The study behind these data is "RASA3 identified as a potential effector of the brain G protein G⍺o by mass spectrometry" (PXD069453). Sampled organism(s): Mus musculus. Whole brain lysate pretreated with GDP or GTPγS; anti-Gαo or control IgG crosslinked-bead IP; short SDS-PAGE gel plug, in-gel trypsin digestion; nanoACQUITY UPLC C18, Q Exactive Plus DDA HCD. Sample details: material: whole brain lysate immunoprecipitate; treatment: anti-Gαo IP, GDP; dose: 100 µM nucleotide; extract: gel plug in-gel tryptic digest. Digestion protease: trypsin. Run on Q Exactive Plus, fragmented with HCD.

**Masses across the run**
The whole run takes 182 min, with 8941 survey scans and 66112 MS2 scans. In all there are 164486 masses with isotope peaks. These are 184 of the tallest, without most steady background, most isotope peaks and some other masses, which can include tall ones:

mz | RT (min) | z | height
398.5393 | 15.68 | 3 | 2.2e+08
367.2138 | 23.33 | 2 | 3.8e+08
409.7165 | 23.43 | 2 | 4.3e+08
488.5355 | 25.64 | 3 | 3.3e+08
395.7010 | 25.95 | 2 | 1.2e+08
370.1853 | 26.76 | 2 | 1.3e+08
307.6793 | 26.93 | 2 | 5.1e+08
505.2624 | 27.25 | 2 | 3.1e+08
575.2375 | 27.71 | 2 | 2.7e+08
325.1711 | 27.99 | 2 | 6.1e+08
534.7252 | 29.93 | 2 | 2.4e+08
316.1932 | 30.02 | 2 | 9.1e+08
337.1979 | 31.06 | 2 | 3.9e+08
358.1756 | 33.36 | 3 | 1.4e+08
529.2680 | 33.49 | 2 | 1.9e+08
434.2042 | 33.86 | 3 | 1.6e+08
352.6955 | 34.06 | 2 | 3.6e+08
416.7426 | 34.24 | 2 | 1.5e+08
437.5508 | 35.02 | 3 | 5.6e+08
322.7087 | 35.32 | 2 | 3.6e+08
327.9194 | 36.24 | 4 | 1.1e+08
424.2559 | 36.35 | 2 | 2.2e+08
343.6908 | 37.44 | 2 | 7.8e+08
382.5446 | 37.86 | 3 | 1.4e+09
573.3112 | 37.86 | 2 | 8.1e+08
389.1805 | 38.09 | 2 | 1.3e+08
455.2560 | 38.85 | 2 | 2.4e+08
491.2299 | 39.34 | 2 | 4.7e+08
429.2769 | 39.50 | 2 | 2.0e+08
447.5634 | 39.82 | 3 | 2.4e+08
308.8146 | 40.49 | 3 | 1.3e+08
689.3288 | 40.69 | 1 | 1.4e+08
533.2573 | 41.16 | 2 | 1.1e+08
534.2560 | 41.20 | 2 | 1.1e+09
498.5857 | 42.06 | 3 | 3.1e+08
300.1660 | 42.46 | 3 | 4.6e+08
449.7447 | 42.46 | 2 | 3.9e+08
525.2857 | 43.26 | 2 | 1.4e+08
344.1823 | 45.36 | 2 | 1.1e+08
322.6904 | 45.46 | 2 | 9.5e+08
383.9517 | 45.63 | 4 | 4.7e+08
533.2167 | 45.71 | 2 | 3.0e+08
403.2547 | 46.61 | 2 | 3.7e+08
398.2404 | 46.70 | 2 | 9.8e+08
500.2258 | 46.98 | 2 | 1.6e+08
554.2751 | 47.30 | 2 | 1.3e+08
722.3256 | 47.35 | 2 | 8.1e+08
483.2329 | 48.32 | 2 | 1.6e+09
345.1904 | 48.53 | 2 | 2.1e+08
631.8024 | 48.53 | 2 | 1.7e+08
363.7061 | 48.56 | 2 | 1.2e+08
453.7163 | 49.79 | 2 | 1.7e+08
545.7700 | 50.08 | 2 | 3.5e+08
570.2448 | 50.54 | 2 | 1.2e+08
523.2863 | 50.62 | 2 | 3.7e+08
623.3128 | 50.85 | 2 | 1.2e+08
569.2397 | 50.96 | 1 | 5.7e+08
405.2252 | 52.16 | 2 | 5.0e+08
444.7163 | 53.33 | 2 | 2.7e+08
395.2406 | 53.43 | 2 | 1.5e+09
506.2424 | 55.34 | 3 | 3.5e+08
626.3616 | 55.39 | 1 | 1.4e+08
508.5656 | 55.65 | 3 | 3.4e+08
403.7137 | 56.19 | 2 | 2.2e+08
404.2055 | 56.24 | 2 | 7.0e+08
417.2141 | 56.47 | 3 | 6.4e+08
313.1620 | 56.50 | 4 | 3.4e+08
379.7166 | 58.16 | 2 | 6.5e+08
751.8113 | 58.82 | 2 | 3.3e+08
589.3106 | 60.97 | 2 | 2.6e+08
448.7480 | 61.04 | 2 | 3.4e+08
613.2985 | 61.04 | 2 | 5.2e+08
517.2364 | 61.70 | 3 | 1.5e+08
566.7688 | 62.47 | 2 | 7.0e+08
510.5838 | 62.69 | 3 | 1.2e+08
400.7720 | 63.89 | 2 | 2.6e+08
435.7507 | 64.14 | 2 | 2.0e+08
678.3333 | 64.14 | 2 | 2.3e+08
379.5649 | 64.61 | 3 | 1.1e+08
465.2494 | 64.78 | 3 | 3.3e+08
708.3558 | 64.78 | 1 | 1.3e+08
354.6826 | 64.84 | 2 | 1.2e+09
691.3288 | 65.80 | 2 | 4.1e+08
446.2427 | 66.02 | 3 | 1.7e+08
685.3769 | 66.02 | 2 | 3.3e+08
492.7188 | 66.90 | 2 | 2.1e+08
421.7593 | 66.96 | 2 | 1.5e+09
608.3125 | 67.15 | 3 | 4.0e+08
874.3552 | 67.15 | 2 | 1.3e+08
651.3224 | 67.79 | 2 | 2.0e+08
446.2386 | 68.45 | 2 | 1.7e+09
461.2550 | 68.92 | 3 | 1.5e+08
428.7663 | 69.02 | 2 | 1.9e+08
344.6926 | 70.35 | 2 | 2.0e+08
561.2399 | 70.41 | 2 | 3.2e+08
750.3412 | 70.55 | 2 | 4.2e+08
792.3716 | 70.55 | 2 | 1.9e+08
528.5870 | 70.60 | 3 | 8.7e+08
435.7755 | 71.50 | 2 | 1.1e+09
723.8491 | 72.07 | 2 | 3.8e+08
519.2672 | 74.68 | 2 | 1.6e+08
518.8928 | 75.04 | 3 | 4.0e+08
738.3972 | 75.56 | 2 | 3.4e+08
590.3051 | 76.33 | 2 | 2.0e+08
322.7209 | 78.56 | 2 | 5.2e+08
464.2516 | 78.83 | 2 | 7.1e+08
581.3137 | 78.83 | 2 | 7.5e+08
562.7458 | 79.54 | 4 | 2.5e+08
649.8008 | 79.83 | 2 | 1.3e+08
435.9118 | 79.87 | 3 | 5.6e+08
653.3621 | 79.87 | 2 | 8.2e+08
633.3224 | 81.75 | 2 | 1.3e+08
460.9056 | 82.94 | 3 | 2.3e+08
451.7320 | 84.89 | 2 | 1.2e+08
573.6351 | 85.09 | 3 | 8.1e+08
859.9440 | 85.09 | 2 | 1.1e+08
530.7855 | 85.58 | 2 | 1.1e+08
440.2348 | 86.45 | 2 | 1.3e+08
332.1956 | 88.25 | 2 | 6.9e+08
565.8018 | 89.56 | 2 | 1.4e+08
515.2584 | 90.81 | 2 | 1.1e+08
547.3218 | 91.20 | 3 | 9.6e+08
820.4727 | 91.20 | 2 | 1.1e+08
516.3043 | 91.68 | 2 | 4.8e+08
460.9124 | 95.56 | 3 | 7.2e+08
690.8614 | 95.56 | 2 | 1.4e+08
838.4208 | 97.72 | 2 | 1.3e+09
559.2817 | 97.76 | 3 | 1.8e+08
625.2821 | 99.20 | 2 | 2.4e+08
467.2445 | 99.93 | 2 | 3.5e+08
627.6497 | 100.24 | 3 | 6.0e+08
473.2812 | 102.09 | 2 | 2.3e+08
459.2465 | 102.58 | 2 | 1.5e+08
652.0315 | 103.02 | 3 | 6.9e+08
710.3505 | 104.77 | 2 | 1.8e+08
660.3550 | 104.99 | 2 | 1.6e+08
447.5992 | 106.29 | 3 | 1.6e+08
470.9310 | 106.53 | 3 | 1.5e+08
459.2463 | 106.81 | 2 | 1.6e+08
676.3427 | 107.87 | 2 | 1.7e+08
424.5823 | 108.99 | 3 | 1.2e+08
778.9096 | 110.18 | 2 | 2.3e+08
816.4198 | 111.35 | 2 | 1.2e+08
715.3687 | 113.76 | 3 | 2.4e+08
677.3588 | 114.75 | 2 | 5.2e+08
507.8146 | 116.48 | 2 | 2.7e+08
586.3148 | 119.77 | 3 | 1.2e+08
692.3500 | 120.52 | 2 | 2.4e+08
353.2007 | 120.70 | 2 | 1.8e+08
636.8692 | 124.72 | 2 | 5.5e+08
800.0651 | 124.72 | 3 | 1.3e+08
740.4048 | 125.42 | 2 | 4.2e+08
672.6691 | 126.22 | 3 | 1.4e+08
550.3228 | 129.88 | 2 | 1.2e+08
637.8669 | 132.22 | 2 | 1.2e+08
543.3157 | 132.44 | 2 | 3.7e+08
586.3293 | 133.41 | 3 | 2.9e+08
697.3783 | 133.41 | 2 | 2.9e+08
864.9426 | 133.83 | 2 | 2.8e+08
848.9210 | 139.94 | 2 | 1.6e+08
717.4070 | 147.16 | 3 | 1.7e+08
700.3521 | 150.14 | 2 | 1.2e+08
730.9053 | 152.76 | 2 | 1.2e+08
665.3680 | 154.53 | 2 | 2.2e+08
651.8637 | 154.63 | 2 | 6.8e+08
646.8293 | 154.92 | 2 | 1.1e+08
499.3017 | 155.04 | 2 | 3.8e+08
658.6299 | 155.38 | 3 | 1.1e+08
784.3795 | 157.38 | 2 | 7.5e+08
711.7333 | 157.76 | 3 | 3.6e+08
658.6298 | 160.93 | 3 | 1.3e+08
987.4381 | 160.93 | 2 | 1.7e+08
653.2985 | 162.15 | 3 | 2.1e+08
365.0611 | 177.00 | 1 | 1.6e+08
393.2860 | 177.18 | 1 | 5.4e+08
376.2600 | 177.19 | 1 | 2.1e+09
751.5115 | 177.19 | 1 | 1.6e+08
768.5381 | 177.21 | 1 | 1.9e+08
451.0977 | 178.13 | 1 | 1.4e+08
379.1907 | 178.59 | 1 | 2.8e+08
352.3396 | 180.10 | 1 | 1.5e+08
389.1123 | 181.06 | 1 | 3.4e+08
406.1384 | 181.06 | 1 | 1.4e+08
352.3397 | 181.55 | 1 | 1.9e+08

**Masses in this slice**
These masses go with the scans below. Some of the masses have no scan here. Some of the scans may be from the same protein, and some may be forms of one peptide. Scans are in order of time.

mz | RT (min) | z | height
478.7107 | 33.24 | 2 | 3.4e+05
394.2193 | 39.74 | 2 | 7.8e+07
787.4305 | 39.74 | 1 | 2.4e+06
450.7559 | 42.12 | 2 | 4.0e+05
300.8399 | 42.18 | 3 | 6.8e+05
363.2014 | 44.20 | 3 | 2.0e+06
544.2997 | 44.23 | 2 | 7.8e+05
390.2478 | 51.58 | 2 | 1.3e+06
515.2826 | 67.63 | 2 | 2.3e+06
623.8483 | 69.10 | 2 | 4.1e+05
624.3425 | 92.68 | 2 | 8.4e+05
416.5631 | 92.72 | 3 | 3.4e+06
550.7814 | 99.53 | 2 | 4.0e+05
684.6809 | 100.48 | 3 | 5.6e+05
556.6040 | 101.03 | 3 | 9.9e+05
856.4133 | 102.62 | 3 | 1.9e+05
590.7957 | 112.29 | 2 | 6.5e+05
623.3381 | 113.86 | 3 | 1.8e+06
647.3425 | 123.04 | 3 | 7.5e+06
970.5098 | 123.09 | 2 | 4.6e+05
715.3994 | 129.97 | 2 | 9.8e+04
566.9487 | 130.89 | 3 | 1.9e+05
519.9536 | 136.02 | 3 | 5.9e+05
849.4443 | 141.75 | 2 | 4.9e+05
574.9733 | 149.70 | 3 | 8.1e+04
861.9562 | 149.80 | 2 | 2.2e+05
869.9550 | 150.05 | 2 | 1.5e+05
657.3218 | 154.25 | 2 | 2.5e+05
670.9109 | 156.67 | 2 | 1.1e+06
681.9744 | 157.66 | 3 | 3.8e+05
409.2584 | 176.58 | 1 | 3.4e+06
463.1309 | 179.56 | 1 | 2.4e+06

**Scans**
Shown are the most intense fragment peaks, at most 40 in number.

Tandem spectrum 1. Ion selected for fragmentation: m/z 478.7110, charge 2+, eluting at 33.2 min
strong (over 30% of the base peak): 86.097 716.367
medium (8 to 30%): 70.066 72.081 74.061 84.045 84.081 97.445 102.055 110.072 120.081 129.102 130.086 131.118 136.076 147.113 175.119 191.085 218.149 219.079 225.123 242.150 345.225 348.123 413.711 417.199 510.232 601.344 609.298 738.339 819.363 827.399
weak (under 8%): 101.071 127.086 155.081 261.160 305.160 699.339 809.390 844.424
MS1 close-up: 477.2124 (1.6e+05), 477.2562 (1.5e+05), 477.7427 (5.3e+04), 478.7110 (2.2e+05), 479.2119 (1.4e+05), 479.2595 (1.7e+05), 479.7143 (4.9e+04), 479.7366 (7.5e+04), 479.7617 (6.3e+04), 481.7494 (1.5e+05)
Top candidate: M(+15.99)AEVGYDR
Confidence: 99%
Protein: cGMP-dependent 3',5'-cyclic phosphodiesterase (Pde2a, Q922S4)
Peaks accounted for:
- immonium V, 72.081
- immonium E-H2O, 84.045
- immonium E, 102.055
- immonium Y, 136.076
- b2-CH4SO, 155.081
- y1, 175.119
- a2, 191.085
- b2, 219.079
- b3, 348.123
- y4, 510.232
- y5, 609.298
- y6, 738.339
- y7, 809.390

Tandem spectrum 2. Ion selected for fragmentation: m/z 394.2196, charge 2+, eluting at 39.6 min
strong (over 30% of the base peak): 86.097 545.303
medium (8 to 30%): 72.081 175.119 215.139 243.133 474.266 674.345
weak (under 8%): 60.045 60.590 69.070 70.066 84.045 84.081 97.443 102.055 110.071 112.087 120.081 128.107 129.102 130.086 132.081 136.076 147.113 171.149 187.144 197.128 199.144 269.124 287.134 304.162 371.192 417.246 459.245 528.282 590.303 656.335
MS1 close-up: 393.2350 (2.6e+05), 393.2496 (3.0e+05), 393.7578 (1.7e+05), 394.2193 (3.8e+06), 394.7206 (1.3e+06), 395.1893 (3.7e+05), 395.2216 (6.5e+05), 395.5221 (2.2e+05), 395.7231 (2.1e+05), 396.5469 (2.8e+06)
Top candidate: IEAGIER
Confidence: 99%
Protein: Guanine nucleotide-binding protein G(I)/G(S)/G(O) subunit gamma-7 (Gng7, Q61016)
Peaks accounted for:
- immonium E-H2O, 84.045
- immonium L/I, 86.097
- immonium E, 102.055
- immonium R-NH3, 112.087
- y1, 175.119
- a2, 215.139
- b2, 243.133
- y2-NH3, 287.134
- y2, 304.162
- b4, 371.192
- y3, 417.246
- y4, 474.266
- y5-NH3, 528.282
- y5, 545.303
- y6-H2O, 656.335
- y6, 674.345

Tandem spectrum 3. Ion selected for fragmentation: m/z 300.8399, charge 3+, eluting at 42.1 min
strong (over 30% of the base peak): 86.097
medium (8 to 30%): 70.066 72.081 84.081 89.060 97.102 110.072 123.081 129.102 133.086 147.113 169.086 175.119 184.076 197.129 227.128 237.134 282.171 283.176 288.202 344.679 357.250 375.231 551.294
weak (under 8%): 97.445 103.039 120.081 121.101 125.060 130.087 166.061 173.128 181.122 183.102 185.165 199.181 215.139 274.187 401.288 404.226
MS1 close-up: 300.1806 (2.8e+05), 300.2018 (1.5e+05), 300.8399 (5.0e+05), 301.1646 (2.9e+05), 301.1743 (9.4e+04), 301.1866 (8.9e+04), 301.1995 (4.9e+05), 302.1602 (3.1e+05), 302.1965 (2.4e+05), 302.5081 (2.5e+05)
Top candidate: LVHFTQR
Confidence: 98%
Protein: Teneurin-2 (Tenm2, Q9WTS5)
Peaks accounted for:
- immonium V, 72.081
- immonium L/I, 86.097
- immonium H, 110.072
- immonium F, 120.081
- y1, 175.119
- a2, 185.165
- internal-VH, 237.134
- y5++, 344.679
- y3, 404.226
- y4, 551.294

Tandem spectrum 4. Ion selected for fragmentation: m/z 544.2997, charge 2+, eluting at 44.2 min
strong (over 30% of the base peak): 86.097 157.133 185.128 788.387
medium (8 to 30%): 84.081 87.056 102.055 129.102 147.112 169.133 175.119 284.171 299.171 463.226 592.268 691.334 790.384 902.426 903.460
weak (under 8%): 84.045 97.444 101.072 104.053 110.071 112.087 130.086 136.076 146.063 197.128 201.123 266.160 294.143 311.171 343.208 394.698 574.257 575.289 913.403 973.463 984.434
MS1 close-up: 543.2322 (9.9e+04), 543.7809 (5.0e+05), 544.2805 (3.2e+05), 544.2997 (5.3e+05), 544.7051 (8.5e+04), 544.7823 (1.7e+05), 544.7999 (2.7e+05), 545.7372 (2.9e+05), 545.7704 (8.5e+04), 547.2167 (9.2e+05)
Top candidate: ALISQYQHK
Confidence: 99%
Protein: Dedicator of cytokinesis protein 3 (Dock3, Q8CIQ7)
Peaks accounted for:
- immonium Q-NH3, 84.045
- immonium K-NH3, 84.081
- immonium L/I, 86.097
- immonium Q, 101.072
- immonium H, 110.071
- y1-H2O, 129.102
- y1-NH3, 130.086
- immonium Y, 136.076
- y1, 147.112
- a2, 157.133
- b2, 185.128
- internal-IS, 201.123
- y2-H2O, 266.160
- y2, 284.171
- y4, 575.289
- y6, 790.384
- y7, 903.460
Likely interfering peptide: IANPVEGSSGR, charge 2, m/z 543.78; its peaks: y1 175.119, b3 299.171, y5 463.226, y6 592.268, y7 691.334, y8 788.387, y9 902.426, y10 973.463

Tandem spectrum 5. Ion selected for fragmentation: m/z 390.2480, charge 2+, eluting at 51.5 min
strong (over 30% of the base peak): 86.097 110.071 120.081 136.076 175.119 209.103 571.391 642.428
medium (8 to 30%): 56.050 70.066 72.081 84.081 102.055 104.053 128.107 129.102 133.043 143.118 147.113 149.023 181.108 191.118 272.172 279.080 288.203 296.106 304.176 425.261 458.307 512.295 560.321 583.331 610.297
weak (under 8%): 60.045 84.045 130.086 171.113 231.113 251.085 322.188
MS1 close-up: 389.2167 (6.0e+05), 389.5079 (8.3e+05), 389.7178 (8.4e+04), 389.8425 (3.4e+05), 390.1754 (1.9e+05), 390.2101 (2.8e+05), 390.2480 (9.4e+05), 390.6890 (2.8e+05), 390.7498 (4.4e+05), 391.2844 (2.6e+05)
Top candidate: HALVALR
Confidence: 99%
Protein: cGMP-dependent 3',5'-cyclic phosphodiesterase (Pde2a, Q922S4)
Peaks accounted for:
- immonium V, 72.081
- immonium L/I, 86.097
- immonium H, 110.071
- internal-VA-CO, 143.118
- internal-VA, 171.113
- y1, 175.119
- a2, 181.108
- b2, 209.103
- y2, 288.203
- b3-H2O, 304.176
- b3, 322.188
- y4, 458.307
- y5, 571.391
- y6, 642.428

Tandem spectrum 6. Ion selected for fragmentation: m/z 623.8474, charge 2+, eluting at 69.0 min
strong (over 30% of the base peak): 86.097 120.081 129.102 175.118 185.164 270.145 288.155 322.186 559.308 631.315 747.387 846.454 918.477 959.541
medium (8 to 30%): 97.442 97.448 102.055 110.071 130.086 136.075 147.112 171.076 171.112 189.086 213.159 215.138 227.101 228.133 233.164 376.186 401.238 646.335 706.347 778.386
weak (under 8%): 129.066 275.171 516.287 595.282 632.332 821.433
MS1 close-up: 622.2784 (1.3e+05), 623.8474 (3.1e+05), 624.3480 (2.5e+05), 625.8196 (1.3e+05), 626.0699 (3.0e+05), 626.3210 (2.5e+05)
Top candidate: TSVIVTSPESVK
Confidence: 99%
Protein: Cholesterol 24-hydroxylase (Cyp46a1, Q9WVK8)
Peaks accounted for:
- immonium L/I, 86.097
- immonium E, 102.055
- y1-H2O, 129.102
- y1-NH3, 130.086
- y1, 147.112
- b2-H2O, 171.076
- internal-VI-CO, 185.164
- b2, 189.086
- internal-VI, 213.159
- internal-PE, 227.101
- b3-H2O, 270.145
- b3, 288.155
- b4, 401.238
- y5, 559.308
- y6, 646.335
- y7, 747.387
- y8, 846.454
- y9, 959.541

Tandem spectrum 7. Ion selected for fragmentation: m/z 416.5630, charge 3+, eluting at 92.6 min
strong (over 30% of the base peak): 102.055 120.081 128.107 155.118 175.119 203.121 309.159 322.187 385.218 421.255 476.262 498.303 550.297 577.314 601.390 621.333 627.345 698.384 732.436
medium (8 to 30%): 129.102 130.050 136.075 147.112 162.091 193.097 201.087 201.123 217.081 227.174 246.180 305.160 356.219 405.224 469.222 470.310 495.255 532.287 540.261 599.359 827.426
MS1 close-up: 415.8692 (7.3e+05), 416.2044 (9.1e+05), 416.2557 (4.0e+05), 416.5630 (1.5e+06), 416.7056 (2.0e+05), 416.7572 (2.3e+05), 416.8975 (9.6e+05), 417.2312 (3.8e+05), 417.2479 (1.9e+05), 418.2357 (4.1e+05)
Top candidate: IRDLEAEVFR
Confidence: 99%
Protein: Neurabin-1 (Ppp1r9a, H3BJD6)
Peaks accounted for:
- immonium E, 102.055
- immonium F, 120.081
- y1, 175.119
- internal-EA, 201.087
- y2-NH3, 305.160
- y2, 322.187
- b3, 385.218
- y3, 421.255
- a4, 470.310
- b4, 498.303
- y4-H2O, 532.287
- y4, 550.297
- y5, 621.333
- b5, 627.345
- b6, 698.384
- b7, 827.426

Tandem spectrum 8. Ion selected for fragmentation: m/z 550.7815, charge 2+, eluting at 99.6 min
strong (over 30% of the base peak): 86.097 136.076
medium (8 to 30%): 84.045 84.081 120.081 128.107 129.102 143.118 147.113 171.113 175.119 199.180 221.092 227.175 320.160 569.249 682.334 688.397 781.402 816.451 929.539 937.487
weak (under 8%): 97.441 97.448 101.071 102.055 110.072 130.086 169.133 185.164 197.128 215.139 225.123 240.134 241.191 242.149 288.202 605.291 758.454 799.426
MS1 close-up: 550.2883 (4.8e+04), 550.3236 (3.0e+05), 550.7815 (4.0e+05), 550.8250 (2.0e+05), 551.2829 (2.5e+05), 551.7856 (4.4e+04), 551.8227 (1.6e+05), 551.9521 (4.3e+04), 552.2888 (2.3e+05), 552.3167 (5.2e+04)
Top candidate: YGVVIC(+57.02)SFR
Confidence: 99%
Protein: Dedicator of cytokinesis protein 3 (Dock3, Q8CIQ7)
Peaks accounted for:
- immonium L/I, 86.097
- immonium F, 120.081
- immonium Y, 136.076
- y1, 175.119
- b2, 221.092
- b3, 320.160
- y4, 569.249
- y5, 682.334
- y6, 781.402
- y8, 937.487

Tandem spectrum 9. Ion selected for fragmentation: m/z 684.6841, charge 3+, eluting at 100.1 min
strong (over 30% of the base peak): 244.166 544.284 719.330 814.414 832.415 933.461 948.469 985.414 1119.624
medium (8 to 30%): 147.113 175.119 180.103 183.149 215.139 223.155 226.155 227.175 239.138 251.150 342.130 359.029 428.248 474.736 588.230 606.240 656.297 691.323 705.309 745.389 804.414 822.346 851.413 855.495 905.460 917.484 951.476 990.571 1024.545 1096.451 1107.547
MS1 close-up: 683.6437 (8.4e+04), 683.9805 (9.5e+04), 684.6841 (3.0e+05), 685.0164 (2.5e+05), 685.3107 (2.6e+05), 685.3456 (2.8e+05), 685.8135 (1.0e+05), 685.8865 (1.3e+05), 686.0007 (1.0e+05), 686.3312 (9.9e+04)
Top candidate: GPEDSQTTVLPIGNVPASNR
Confidence: 60%
Protein: Zinc transporter ZIP12 (Slc39a12, Q5FWH7), if the peptide is right
Peaks accounted for:
- y1, 175.119
- internal-PED, 342.130
- y5, 544.284
- y8, 814.414
- y10, 1024.545
- b11-H2O, 1107.547
- y11-H2O, 1119.624

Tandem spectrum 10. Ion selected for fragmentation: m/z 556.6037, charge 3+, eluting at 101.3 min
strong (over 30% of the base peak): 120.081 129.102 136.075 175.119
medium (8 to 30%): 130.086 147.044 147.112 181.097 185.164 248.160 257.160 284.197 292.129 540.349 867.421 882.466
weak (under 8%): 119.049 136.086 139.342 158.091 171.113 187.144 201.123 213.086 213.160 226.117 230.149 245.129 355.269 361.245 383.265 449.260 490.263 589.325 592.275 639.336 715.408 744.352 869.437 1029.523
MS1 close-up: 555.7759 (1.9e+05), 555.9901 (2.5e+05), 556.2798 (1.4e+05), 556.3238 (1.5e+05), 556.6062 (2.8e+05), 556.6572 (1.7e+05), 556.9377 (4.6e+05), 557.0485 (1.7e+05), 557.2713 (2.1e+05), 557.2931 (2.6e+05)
Top candidate: YQEAFFDKDYITK
Confidence: 99%
Protein: Dedicator of cytokinesis protein 3 (Dock3, Q8CIQ7)
Peaks accounted for:
- immonium F, 120.081
- y1-H2O, 129.102
- y1-NH3, 130.086
- immonium Y, 136.075
- y1, 147.112
- y2-H2O, 230.149
- y2, 248.160
- b2, 292.129
- y3, 361.245
- y5, 639.336
- y12-NH3++, 744.352
- y7, 882.466
- y8, 1029.523

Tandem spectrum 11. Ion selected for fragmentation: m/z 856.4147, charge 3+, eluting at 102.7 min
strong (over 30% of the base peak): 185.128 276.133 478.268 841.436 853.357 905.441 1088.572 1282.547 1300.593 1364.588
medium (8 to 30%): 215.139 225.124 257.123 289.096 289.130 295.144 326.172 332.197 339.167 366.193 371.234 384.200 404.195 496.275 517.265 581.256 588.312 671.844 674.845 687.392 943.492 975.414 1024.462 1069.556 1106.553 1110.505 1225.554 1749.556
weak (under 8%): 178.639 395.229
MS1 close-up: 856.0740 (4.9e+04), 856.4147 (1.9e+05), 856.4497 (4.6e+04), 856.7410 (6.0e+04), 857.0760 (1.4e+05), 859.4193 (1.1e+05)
Top candidate: ALFQQVVGAC(+57.02)KPC(+57.02)SDPNLSM(+15.99)AEK picked at isotope +1
Confidence: 90%
Protein: Dedicator of cytokinesis protein 3 (Dock3, Q8CIQ7)
Peaks accounted for:
- b2, 185.128
- internal-GAC(+57.02), 289.096
- b3, 332.197
- y6-NH3++, 339.167
- internal-FQQ, 404.195
- y5-CH4SO, 517.265
- y5, 581.256
- b5, 588.312
- b6, 687.392
- y8-CH4SO, 841.436
- y15-H2O++, 853.357
- y8, 905.441
- b20++, 1110.505
- y12, 1364.588

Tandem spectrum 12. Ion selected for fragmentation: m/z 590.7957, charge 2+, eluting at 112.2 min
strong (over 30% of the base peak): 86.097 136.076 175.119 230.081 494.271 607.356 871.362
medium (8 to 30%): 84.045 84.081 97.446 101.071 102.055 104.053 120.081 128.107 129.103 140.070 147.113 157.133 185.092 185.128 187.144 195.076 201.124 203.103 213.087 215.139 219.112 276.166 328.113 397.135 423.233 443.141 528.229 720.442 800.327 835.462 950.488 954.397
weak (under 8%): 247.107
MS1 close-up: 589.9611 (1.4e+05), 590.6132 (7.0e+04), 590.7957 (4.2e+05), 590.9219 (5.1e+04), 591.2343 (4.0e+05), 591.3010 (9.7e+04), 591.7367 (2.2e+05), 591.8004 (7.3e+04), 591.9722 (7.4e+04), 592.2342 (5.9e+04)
Top candidate: ETDDILAFTR
Confidence: 99%
Protein: Zinc transporter ZIP12 (Slc39a12, Q5FWH7)
Peaks accounted for:
- immonium E-H2O, 84.045
- immonium L/I, 86.097
- a1, 102.055
- immonium F, 120.081
- internal-LA-CO, 157.133
- y1, 175.119
- internal-LA, 185.128
- a2, 203.103
- b2-H2O, 213.087
- internal-AF, 219.112
- y2, 276.166
- b3-H2O, 328.113
- y3, 423.233
- b4-H2O, 443.141
- y4, 494.271
- y5, 607.356
- y6, 720.442
- y7, 835.462
- y8, 950.488

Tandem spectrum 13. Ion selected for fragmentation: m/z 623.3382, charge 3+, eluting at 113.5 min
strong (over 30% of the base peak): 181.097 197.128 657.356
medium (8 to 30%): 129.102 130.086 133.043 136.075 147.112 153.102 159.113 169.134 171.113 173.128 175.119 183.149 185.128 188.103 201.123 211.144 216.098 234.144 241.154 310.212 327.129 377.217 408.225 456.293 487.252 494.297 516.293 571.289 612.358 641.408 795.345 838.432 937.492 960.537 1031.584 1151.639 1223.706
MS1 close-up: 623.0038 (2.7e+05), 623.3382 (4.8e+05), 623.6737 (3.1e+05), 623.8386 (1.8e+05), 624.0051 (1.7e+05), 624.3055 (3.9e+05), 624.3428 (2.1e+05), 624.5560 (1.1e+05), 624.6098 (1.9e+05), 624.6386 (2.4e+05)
Top candidate: LSC(+57.02)NGLGPSDLLGKPLAR
Confidence: 75%
Protein: cGMP-dependent 3',5'-cyclic phosphodiesterase (Pde2a, Q922S4), if the peptide is right
Peaks accounted for:
- immonium C(cam), 133.043
- a2, 173.128
- y1, 175.119
- b2, 201.123
- y4, 456.293
- y12++, 612.358
- y6, 641.408
- y12, 1223.706

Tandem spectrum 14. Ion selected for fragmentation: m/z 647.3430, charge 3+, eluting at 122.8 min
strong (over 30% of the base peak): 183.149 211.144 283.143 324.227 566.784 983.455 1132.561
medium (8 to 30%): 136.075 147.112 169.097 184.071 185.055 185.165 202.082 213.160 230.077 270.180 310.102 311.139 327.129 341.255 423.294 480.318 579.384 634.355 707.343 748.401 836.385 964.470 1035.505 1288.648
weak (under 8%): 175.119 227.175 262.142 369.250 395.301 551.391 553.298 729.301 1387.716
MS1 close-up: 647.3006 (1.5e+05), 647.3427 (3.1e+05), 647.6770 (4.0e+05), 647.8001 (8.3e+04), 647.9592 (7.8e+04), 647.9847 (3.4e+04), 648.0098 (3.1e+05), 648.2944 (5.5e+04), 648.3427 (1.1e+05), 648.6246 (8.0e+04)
Top candidate: NDPLLVGVPASENPFKDK
Confidence: 99%
Protein: Guanine nucleotide-binding protein G(I)/G(S)/G(O) subunit gamma-7 (Gng7, Q61016)
Peaks accounted for:
- y1, 147.112
- internal-PA, 169.097
- internal-PL-CO, 183.149
- internal-LV-CO, 185.165
- a2, 202.082
- internal-PL, 211.144
- internal-LV, 213.160
- internal-LL, 227.175
- b2, 230.077
- y2, 262.142
- internal-LVG, 270.180
- b3-NH3, 310.102
- internal-PLL, 324.227
- b3, 327.129
- internal-LVGV, 369.250
- internal-PLLV, 423.294
- internal-PLLVG, 480.318
- b5, 553.298
- y10++, 566.784
- internal-PLLVGV, 579.384
- y5, 634.355
- y6, 748.401
- y8, 964.470
- y9, 1035.505
- y10, 1132.561
- y12, 1288.648
- y13, 1387.716

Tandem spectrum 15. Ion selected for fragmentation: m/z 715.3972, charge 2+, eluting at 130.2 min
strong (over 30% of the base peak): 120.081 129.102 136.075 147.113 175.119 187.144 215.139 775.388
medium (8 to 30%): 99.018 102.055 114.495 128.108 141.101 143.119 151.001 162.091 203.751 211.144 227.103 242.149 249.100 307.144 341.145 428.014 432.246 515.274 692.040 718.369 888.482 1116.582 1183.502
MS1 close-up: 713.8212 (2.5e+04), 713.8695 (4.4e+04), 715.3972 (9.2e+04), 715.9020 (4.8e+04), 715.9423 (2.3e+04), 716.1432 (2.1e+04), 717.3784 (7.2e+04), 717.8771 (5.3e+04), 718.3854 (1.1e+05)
Top candidate: TLVDLLTNQVGEK
Confidence: 99%
Protein: Cullin-9 (Cul9, Q80TT8)
Peaks accounted for:
- immonium E, 102.055
- y1-H2O, 129.102
- y1, 147.113
- a2, 187.144
- b2, 215.139
- y4, 432.246
- y7, 775.388
- y8, 888.482
- y10, 1116.582

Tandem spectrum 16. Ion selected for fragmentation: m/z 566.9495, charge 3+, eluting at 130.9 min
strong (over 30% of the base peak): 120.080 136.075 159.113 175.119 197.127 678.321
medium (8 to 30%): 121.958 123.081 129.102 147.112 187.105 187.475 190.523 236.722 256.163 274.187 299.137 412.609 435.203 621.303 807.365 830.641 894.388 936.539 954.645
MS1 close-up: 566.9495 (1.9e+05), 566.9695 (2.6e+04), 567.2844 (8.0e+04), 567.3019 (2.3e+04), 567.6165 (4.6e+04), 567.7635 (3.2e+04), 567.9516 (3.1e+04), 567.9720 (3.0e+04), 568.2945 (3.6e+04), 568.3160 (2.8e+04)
Top candidate: SVLAALYSSEGSVMER
Confidence: 90%
Protein: cGMP-dependent 3',5'-cyclic phosphodiesterase (Pde2a, Q922S4)
Peaks accounted for:
- immonium Y, 136.075
- a2, 159.113
- y1, 175.119
- b2, 187.105
- internal-LAA, 256.163
- y3, 435.203
- y5, 621.303
- y6, 678.321
- y7, 807.365
- y8, 894.388

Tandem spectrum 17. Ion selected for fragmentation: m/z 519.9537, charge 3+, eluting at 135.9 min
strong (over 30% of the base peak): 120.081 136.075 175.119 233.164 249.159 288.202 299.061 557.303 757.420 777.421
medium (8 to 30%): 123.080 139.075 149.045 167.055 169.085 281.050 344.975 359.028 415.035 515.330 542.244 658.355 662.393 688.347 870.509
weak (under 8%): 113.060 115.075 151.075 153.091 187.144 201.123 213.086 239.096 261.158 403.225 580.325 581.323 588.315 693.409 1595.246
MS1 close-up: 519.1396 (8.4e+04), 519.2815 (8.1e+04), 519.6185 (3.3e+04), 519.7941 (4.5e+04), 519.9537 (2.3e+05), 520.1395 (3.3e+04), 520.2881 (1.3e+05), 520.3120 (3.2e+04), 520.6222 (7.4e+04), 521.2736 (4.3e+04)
Top candidate: KLGFPDVIMPGDIR
Confidence: 99%
Protein: Dedicator of cytokinesis protein 3 (Dock3, Q8CIQ7)
Peaks accounted for:
- immonium F, 120.081
- y1, 175.119
- internal-PD, 213.086
- y2, 288.202
- y3, 403.225
- y5, 557.303
- b6, 658.355
- y6, 688.347
- b7, 757.420
- b8, 870.509

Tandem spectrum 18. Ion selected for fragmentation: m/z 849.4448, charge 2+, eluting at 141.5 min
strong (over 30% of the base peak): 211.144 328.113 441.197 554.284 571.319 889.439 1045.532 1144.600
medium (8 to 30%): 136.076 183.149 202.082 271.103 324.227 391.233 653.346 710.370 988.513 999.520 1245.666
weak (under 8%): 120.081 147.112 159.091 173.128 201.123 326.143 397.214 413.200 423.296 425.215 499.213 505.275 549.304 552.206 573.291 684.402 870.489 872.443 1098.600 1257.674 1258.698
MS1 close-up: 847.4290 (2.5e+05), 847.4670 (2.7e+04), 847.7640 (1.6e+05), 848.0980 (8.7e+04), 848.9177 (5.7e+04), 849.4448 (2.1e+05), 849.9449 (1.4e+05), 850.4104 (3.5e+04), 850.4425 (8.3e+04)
Top candidate: N(+0.98)DPLLVGVPASENPFK
Confidence: 98%
Protein: Guanine nucleotide-binding protein G(I)/G(S)/G(O) subunit gamma-7 (Gng7, Q61016)
Peaks accounted for:
- immonium F, 120.081
- y1, 147.112
- internal-PL-CO, 183.149
- internal-PL, 211.144
- internal-PLL, 324.227
- b3, 328.113
- y3, 391.233
- a4, 413.200
- internal-PLLV, 423.296
- b4, 441.197
- internal-PASEN, 499.213
- y4, 505.275
- b5, 554.284
- b6, 653.346
- b7, 710.370
- y8, 889.439
- y9, 988.513
- y10, 1045.532
- y11, 1144.600
- y12, 1257.674

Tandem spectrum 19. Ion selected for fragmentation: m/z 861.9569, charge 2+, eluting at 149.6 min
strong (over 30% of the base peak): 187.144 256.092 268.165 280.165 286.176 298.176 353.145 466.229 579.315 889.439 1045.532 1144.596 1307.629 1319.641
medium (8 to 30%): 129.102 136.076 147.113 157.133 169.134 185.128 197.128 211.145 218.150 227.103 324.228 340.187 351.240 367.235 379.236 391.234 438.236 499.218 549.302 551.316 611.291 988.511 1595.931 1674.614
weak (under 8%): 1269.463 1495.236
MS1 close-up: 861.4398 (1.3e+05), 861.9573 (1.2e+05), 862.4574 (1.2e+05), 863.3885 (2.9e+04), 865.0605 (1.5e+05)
Against scan 18, this peptide measures about 25.02 Da heavier. Recurring here: scan 18's y1, y3, y8, y9, y10 and y11. Shifted by that mass: scan 18's b3 to 353.145, b4 to 466.229, b5 to 579.315.
Top candidate: (+26.02)-NDPLLVGVPASENPFK
Confidence: 90%
Protein: Guanine nucleotide-binding protein G(I)/G(S)/G(O) subunit gamma-7 (Gng7, Q61016)
Peaks accounted for:
- y1-H2O, 129.102
- y1, 147.113
- internal-VP-CO, 169.134
- internal-VP, 197.128
- internal-PL, 211.145
- b2, 256.092
- internal-VPA, 268.165
- internal-PLL, 324.228
- b3, 353.145
- y3, 391.234
- a4, 438.236
- b4, 466.229
- internal-PASEN, 499.218
- a5, 551.316
- b5, 579.315
- y8, 889.439
- y9, 988.511
- y10, 1045.532
- y11, 1144.596

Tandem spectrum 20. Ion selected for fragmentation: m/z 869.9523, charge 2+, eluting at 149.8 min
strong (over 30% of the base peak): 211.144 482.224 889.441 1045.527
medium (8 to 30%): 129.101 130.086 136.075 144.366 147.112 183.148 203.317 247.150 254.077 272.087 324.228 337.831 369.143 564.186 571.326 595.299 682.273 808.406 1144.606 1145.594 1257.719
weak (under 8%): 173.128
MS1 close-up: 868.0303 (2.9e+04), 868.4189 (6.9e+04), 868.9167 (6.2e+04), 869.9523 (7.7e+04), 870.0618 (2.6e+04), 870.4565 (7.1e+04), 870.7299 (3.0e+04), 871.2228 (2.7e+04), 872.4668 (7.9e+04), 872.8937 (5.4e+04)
Top candidate: (+42.01)-NDPLLVGVPASENPFK
Confidence: 40%
Protein: Guanine nucleotide-binding protein G(I)/G(S)/G(O) subunit gamma-7 (Gng7, Q61016), if the peptide is right
Peaks accounted for:
- y1-H2O, 129.101
- y1-NH3, 130.086
- y1, 147.112
- internal-PL-CO, 183.148
- internal-PL, 211.144
- b2-H2O, 254.077
- b2, 272.087
- internal-PLL, 324.228
- b3, 369.143
- b4, 482.224
- b5, 595.299
- y8, 889.441
- y10, 1045.527
- y11, 1144.606

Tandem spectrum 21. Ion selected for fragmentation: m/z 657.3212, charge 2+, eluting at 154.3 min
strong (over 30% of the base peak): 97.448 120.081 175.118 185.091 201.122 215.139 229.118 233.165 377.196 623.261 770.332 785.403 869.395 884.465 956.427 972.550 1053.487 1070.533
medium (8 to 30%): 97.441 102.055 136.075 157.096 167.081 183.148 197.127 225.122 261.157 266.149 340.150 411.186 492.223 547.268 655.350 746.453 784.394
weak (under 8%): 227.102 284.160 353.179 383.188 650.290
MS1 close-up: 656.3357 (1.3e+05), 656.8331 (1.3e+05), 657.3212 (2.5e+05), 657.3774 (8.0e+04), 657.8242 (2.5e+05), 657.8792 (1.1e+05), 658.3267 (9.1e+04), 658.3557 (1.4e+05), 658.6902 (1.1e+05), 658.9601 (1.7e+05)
Top candidate: FLPSVFMDAMR
Confidence: 99%
Protein: DnaJ heat shock protein family (Hsp40) member C13 (Dnajc13, D4AFX7)
Peaks accounted for:
- immonium F, 120.081
- internal-PS-CO, 157.096
- internal-PS-H2O, 167.081
- y1, 175.118
- internal-PS, 185.091
- a2, 233.165
- b2, 261.157
- internal-PSV-H2O, 266.149
- internal-PSV, 284.160
- y3, 377.196
- y4, 492.223
- y5, 623.261
- y6, 770.332
- y7, 869.395
- y8, 956.427
- y9, 1053.487

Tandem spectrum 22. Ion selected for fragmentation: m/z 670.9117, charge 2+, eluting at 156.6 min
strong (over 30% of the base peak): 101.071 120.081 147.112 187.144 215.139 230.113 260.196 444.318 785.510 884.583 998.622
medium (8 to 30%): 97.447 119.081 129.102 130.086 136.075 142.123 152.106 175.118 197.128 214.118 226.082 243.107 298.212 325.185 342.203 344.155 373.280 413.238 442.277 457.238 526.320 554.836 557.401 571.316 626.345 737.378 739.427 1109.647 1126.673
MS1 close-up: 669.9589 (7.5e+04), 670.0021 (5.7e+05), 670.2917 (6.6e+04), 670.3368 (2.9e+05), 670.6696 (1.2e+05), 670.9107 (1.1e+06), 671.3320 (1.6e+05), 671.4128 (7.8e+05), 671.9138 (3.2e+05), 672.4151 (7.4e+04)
Top candidate: LTQNVDLLALLK
Confidence: 99%
Protein: Dedicator of cytokinesis protein 3 (Dock3, Q8CIQ7)
Peaks accounted for:
- immonium Q, 101.071
- y1-H2O, 129.102
- y1-NH3, 130.086
- y1, 147.112
- a2, 187.144
- b2-H2O, 197.128
- internal-NV, 214.118
- b2, 215.139
- internal-TQ, 230.113
- internal-QN, 243.107
- y2, 260.196
- internal-LLA, 298.212
- b3-H2O, 325.185
- internal-DLL, 342.203
- internal-TQN, 344.155
- y3, 373.280
- internal-DLLA, 413.238
- y4, 444.318
- b4, 457.238
- y10-H2O++, 554.836
- y5, 557.401
- y7, 785.510
- y8, 884.583
- y9, 998.622
- y10-NH3, 1109.647
- y10, 1126.673

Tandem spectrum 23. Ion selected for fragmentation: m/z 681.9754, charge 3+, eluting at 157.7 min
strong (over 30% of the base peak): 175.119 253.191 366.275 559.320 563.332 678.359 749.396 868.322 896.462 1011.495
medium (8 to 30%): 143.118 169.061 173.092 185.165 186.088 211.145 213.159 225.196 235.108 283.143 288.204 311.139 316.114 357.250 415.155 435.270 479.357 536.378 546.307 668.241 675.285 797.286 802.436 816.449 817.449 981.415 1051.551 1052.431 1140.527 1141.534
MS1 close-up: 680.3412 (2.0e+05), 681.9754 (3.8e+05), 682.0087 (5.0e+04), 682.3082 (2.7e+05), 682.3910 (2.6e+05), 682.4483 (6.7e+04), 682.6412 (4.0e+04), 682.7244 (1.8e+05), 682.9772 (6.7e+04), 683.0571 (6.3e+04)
Top candidate: GQNDLM(+15.99)GTAEDFADQFLR
Confidence: 99%
Protein: Surfeit locus protein 4 (Surf4, Q64310)
Peaks accounted for:
- b2-NH3, 169.061
- internal-TA, 173.092
- y1, 175.119
- b2, 186.088
- y2, 288.204
- internal-AED, 316.114
- b4, 415.155
- y3, 435.270
- y4-NH3, 546.307
- y4, 563.332
- b6, 675.285
- y5, 678.359
- y6, 749.396
- y7, 896.462
- y8, 1011.495
- y9, 1140.527
- y9 iso1, 1141.534

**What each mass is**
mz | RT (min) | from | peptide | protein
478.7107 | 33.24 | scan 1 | M(+15.99)AEVGYDR | Pde2a
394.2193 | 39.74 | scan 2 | IEAGIER | Gng7
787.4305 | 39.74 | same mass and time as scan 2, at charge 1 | IEAGIER | Gng7
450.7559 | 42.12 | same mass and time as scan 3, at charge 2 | LVHFTQR | Tenm2
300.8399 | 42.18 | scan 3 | LVHFTQR | Tenm2
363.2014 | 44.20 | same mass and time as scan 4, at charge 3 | ALISQYQHK | Dock3
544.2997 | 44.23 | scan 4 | ALISQYQHK | Dock3
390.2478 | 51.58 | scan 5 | HALVALR | Pde2a
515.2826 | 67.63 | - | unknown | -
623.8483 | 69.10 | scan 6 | TSVIVTSPESVK | Cyp46a1
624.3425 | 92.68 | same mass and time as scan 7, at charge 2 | IRDLEAEVFR | Ppp1r9a
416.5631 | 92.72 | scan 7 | IRDLEAEVFR | Ppp1r9a
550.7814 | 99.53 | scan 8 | YGVVIC(+57.02)SFR | Dock3
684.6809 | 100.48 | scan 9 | GPEDSQTTVLPIGNVPASNR (uncertain) | Slc39a12, if the peptide is right
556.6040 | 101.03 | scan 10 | YQEAFFDKDYITK | Dock3
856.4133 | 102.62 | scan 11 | ALFQQVVGAC(+57.02)KPC(+57.02)SDPNLSM(+15.99)AEK picked at isotope +1 | Dock3
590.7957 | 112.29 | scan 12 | ETDDILAFTR | Slc39a12
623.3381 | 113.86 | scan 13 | LSC(+57.02)NGLGPSDLLGKPLAR (uncertain) | Pde2a, if the peptide is right
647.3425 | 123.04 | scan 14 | NDPLLVGVPASENPFKDK | Gng7
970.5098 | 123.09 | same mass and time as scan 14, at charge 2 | NDPLLVGVPASENPFKDK | Gng7
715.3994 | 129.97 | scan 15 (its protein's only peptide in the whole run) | TLVDLLTNQVGEK | Cul9 (rests on one peptide)
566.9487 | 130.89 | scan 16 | SVLAALYSSEGSVMER | Pde2a
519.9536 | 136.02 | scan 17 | KLGFPDVIMPGDIR | Dock3
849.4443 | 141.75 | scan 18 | N(+0.98)DPLLVGVPASENPFK | Gng7
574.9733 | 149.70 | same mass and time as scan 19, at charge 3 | (+26.02)-NDPLLVGVPASENPFK | Gng7
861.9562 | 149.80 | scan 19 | (+26.02)-NDPLLVGVPASENPFK | Gng7
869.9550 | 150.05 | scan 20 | (+42.01)-NDPLLVGVPASENPFK (only a guess) | Gng7, if the peptide is right
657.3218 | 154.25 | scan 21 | FLPSVFMDAMR | Dnajc13
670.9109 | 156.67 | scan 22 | LTQNVDLLALLK | Dock3
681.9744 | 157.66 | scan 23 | GQNDLM(+15.99)GTAEDFADQFLR | Surf4
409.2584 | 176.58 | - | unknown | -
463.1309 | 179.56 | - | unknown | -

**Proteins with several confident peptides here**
- Scans 1, 5 and 16: 3 peptides of cGMP-dependent 3',5'-cyclic phosphodiesterase (Pde2a, Q922S4). These scans cover residues 181-187, 712-727 and 782-789 of its 939 residues. Scan 13 may belong here too.
- Scans 2, 14, 18 and 19: 3 peptides of Guanine nucleotide-binding protein G(I)/G(S)/G(O) subunit gamma-7 (Gng7, Q61016). These scans cover residues 19-25 and 45-62 of its 68 residues. Scan 20 may belong here too.
- Scans 4, 8, 10, 11, 17 and 22: 6 peptides of Dedicator of cytokinesis protein 3 (Dock3, Q8CIQ7). These scans cover residues 10-18, 408-421, 602-613, 1520-1528, 1556-1568 and 1808-1830 of its 2027 residues.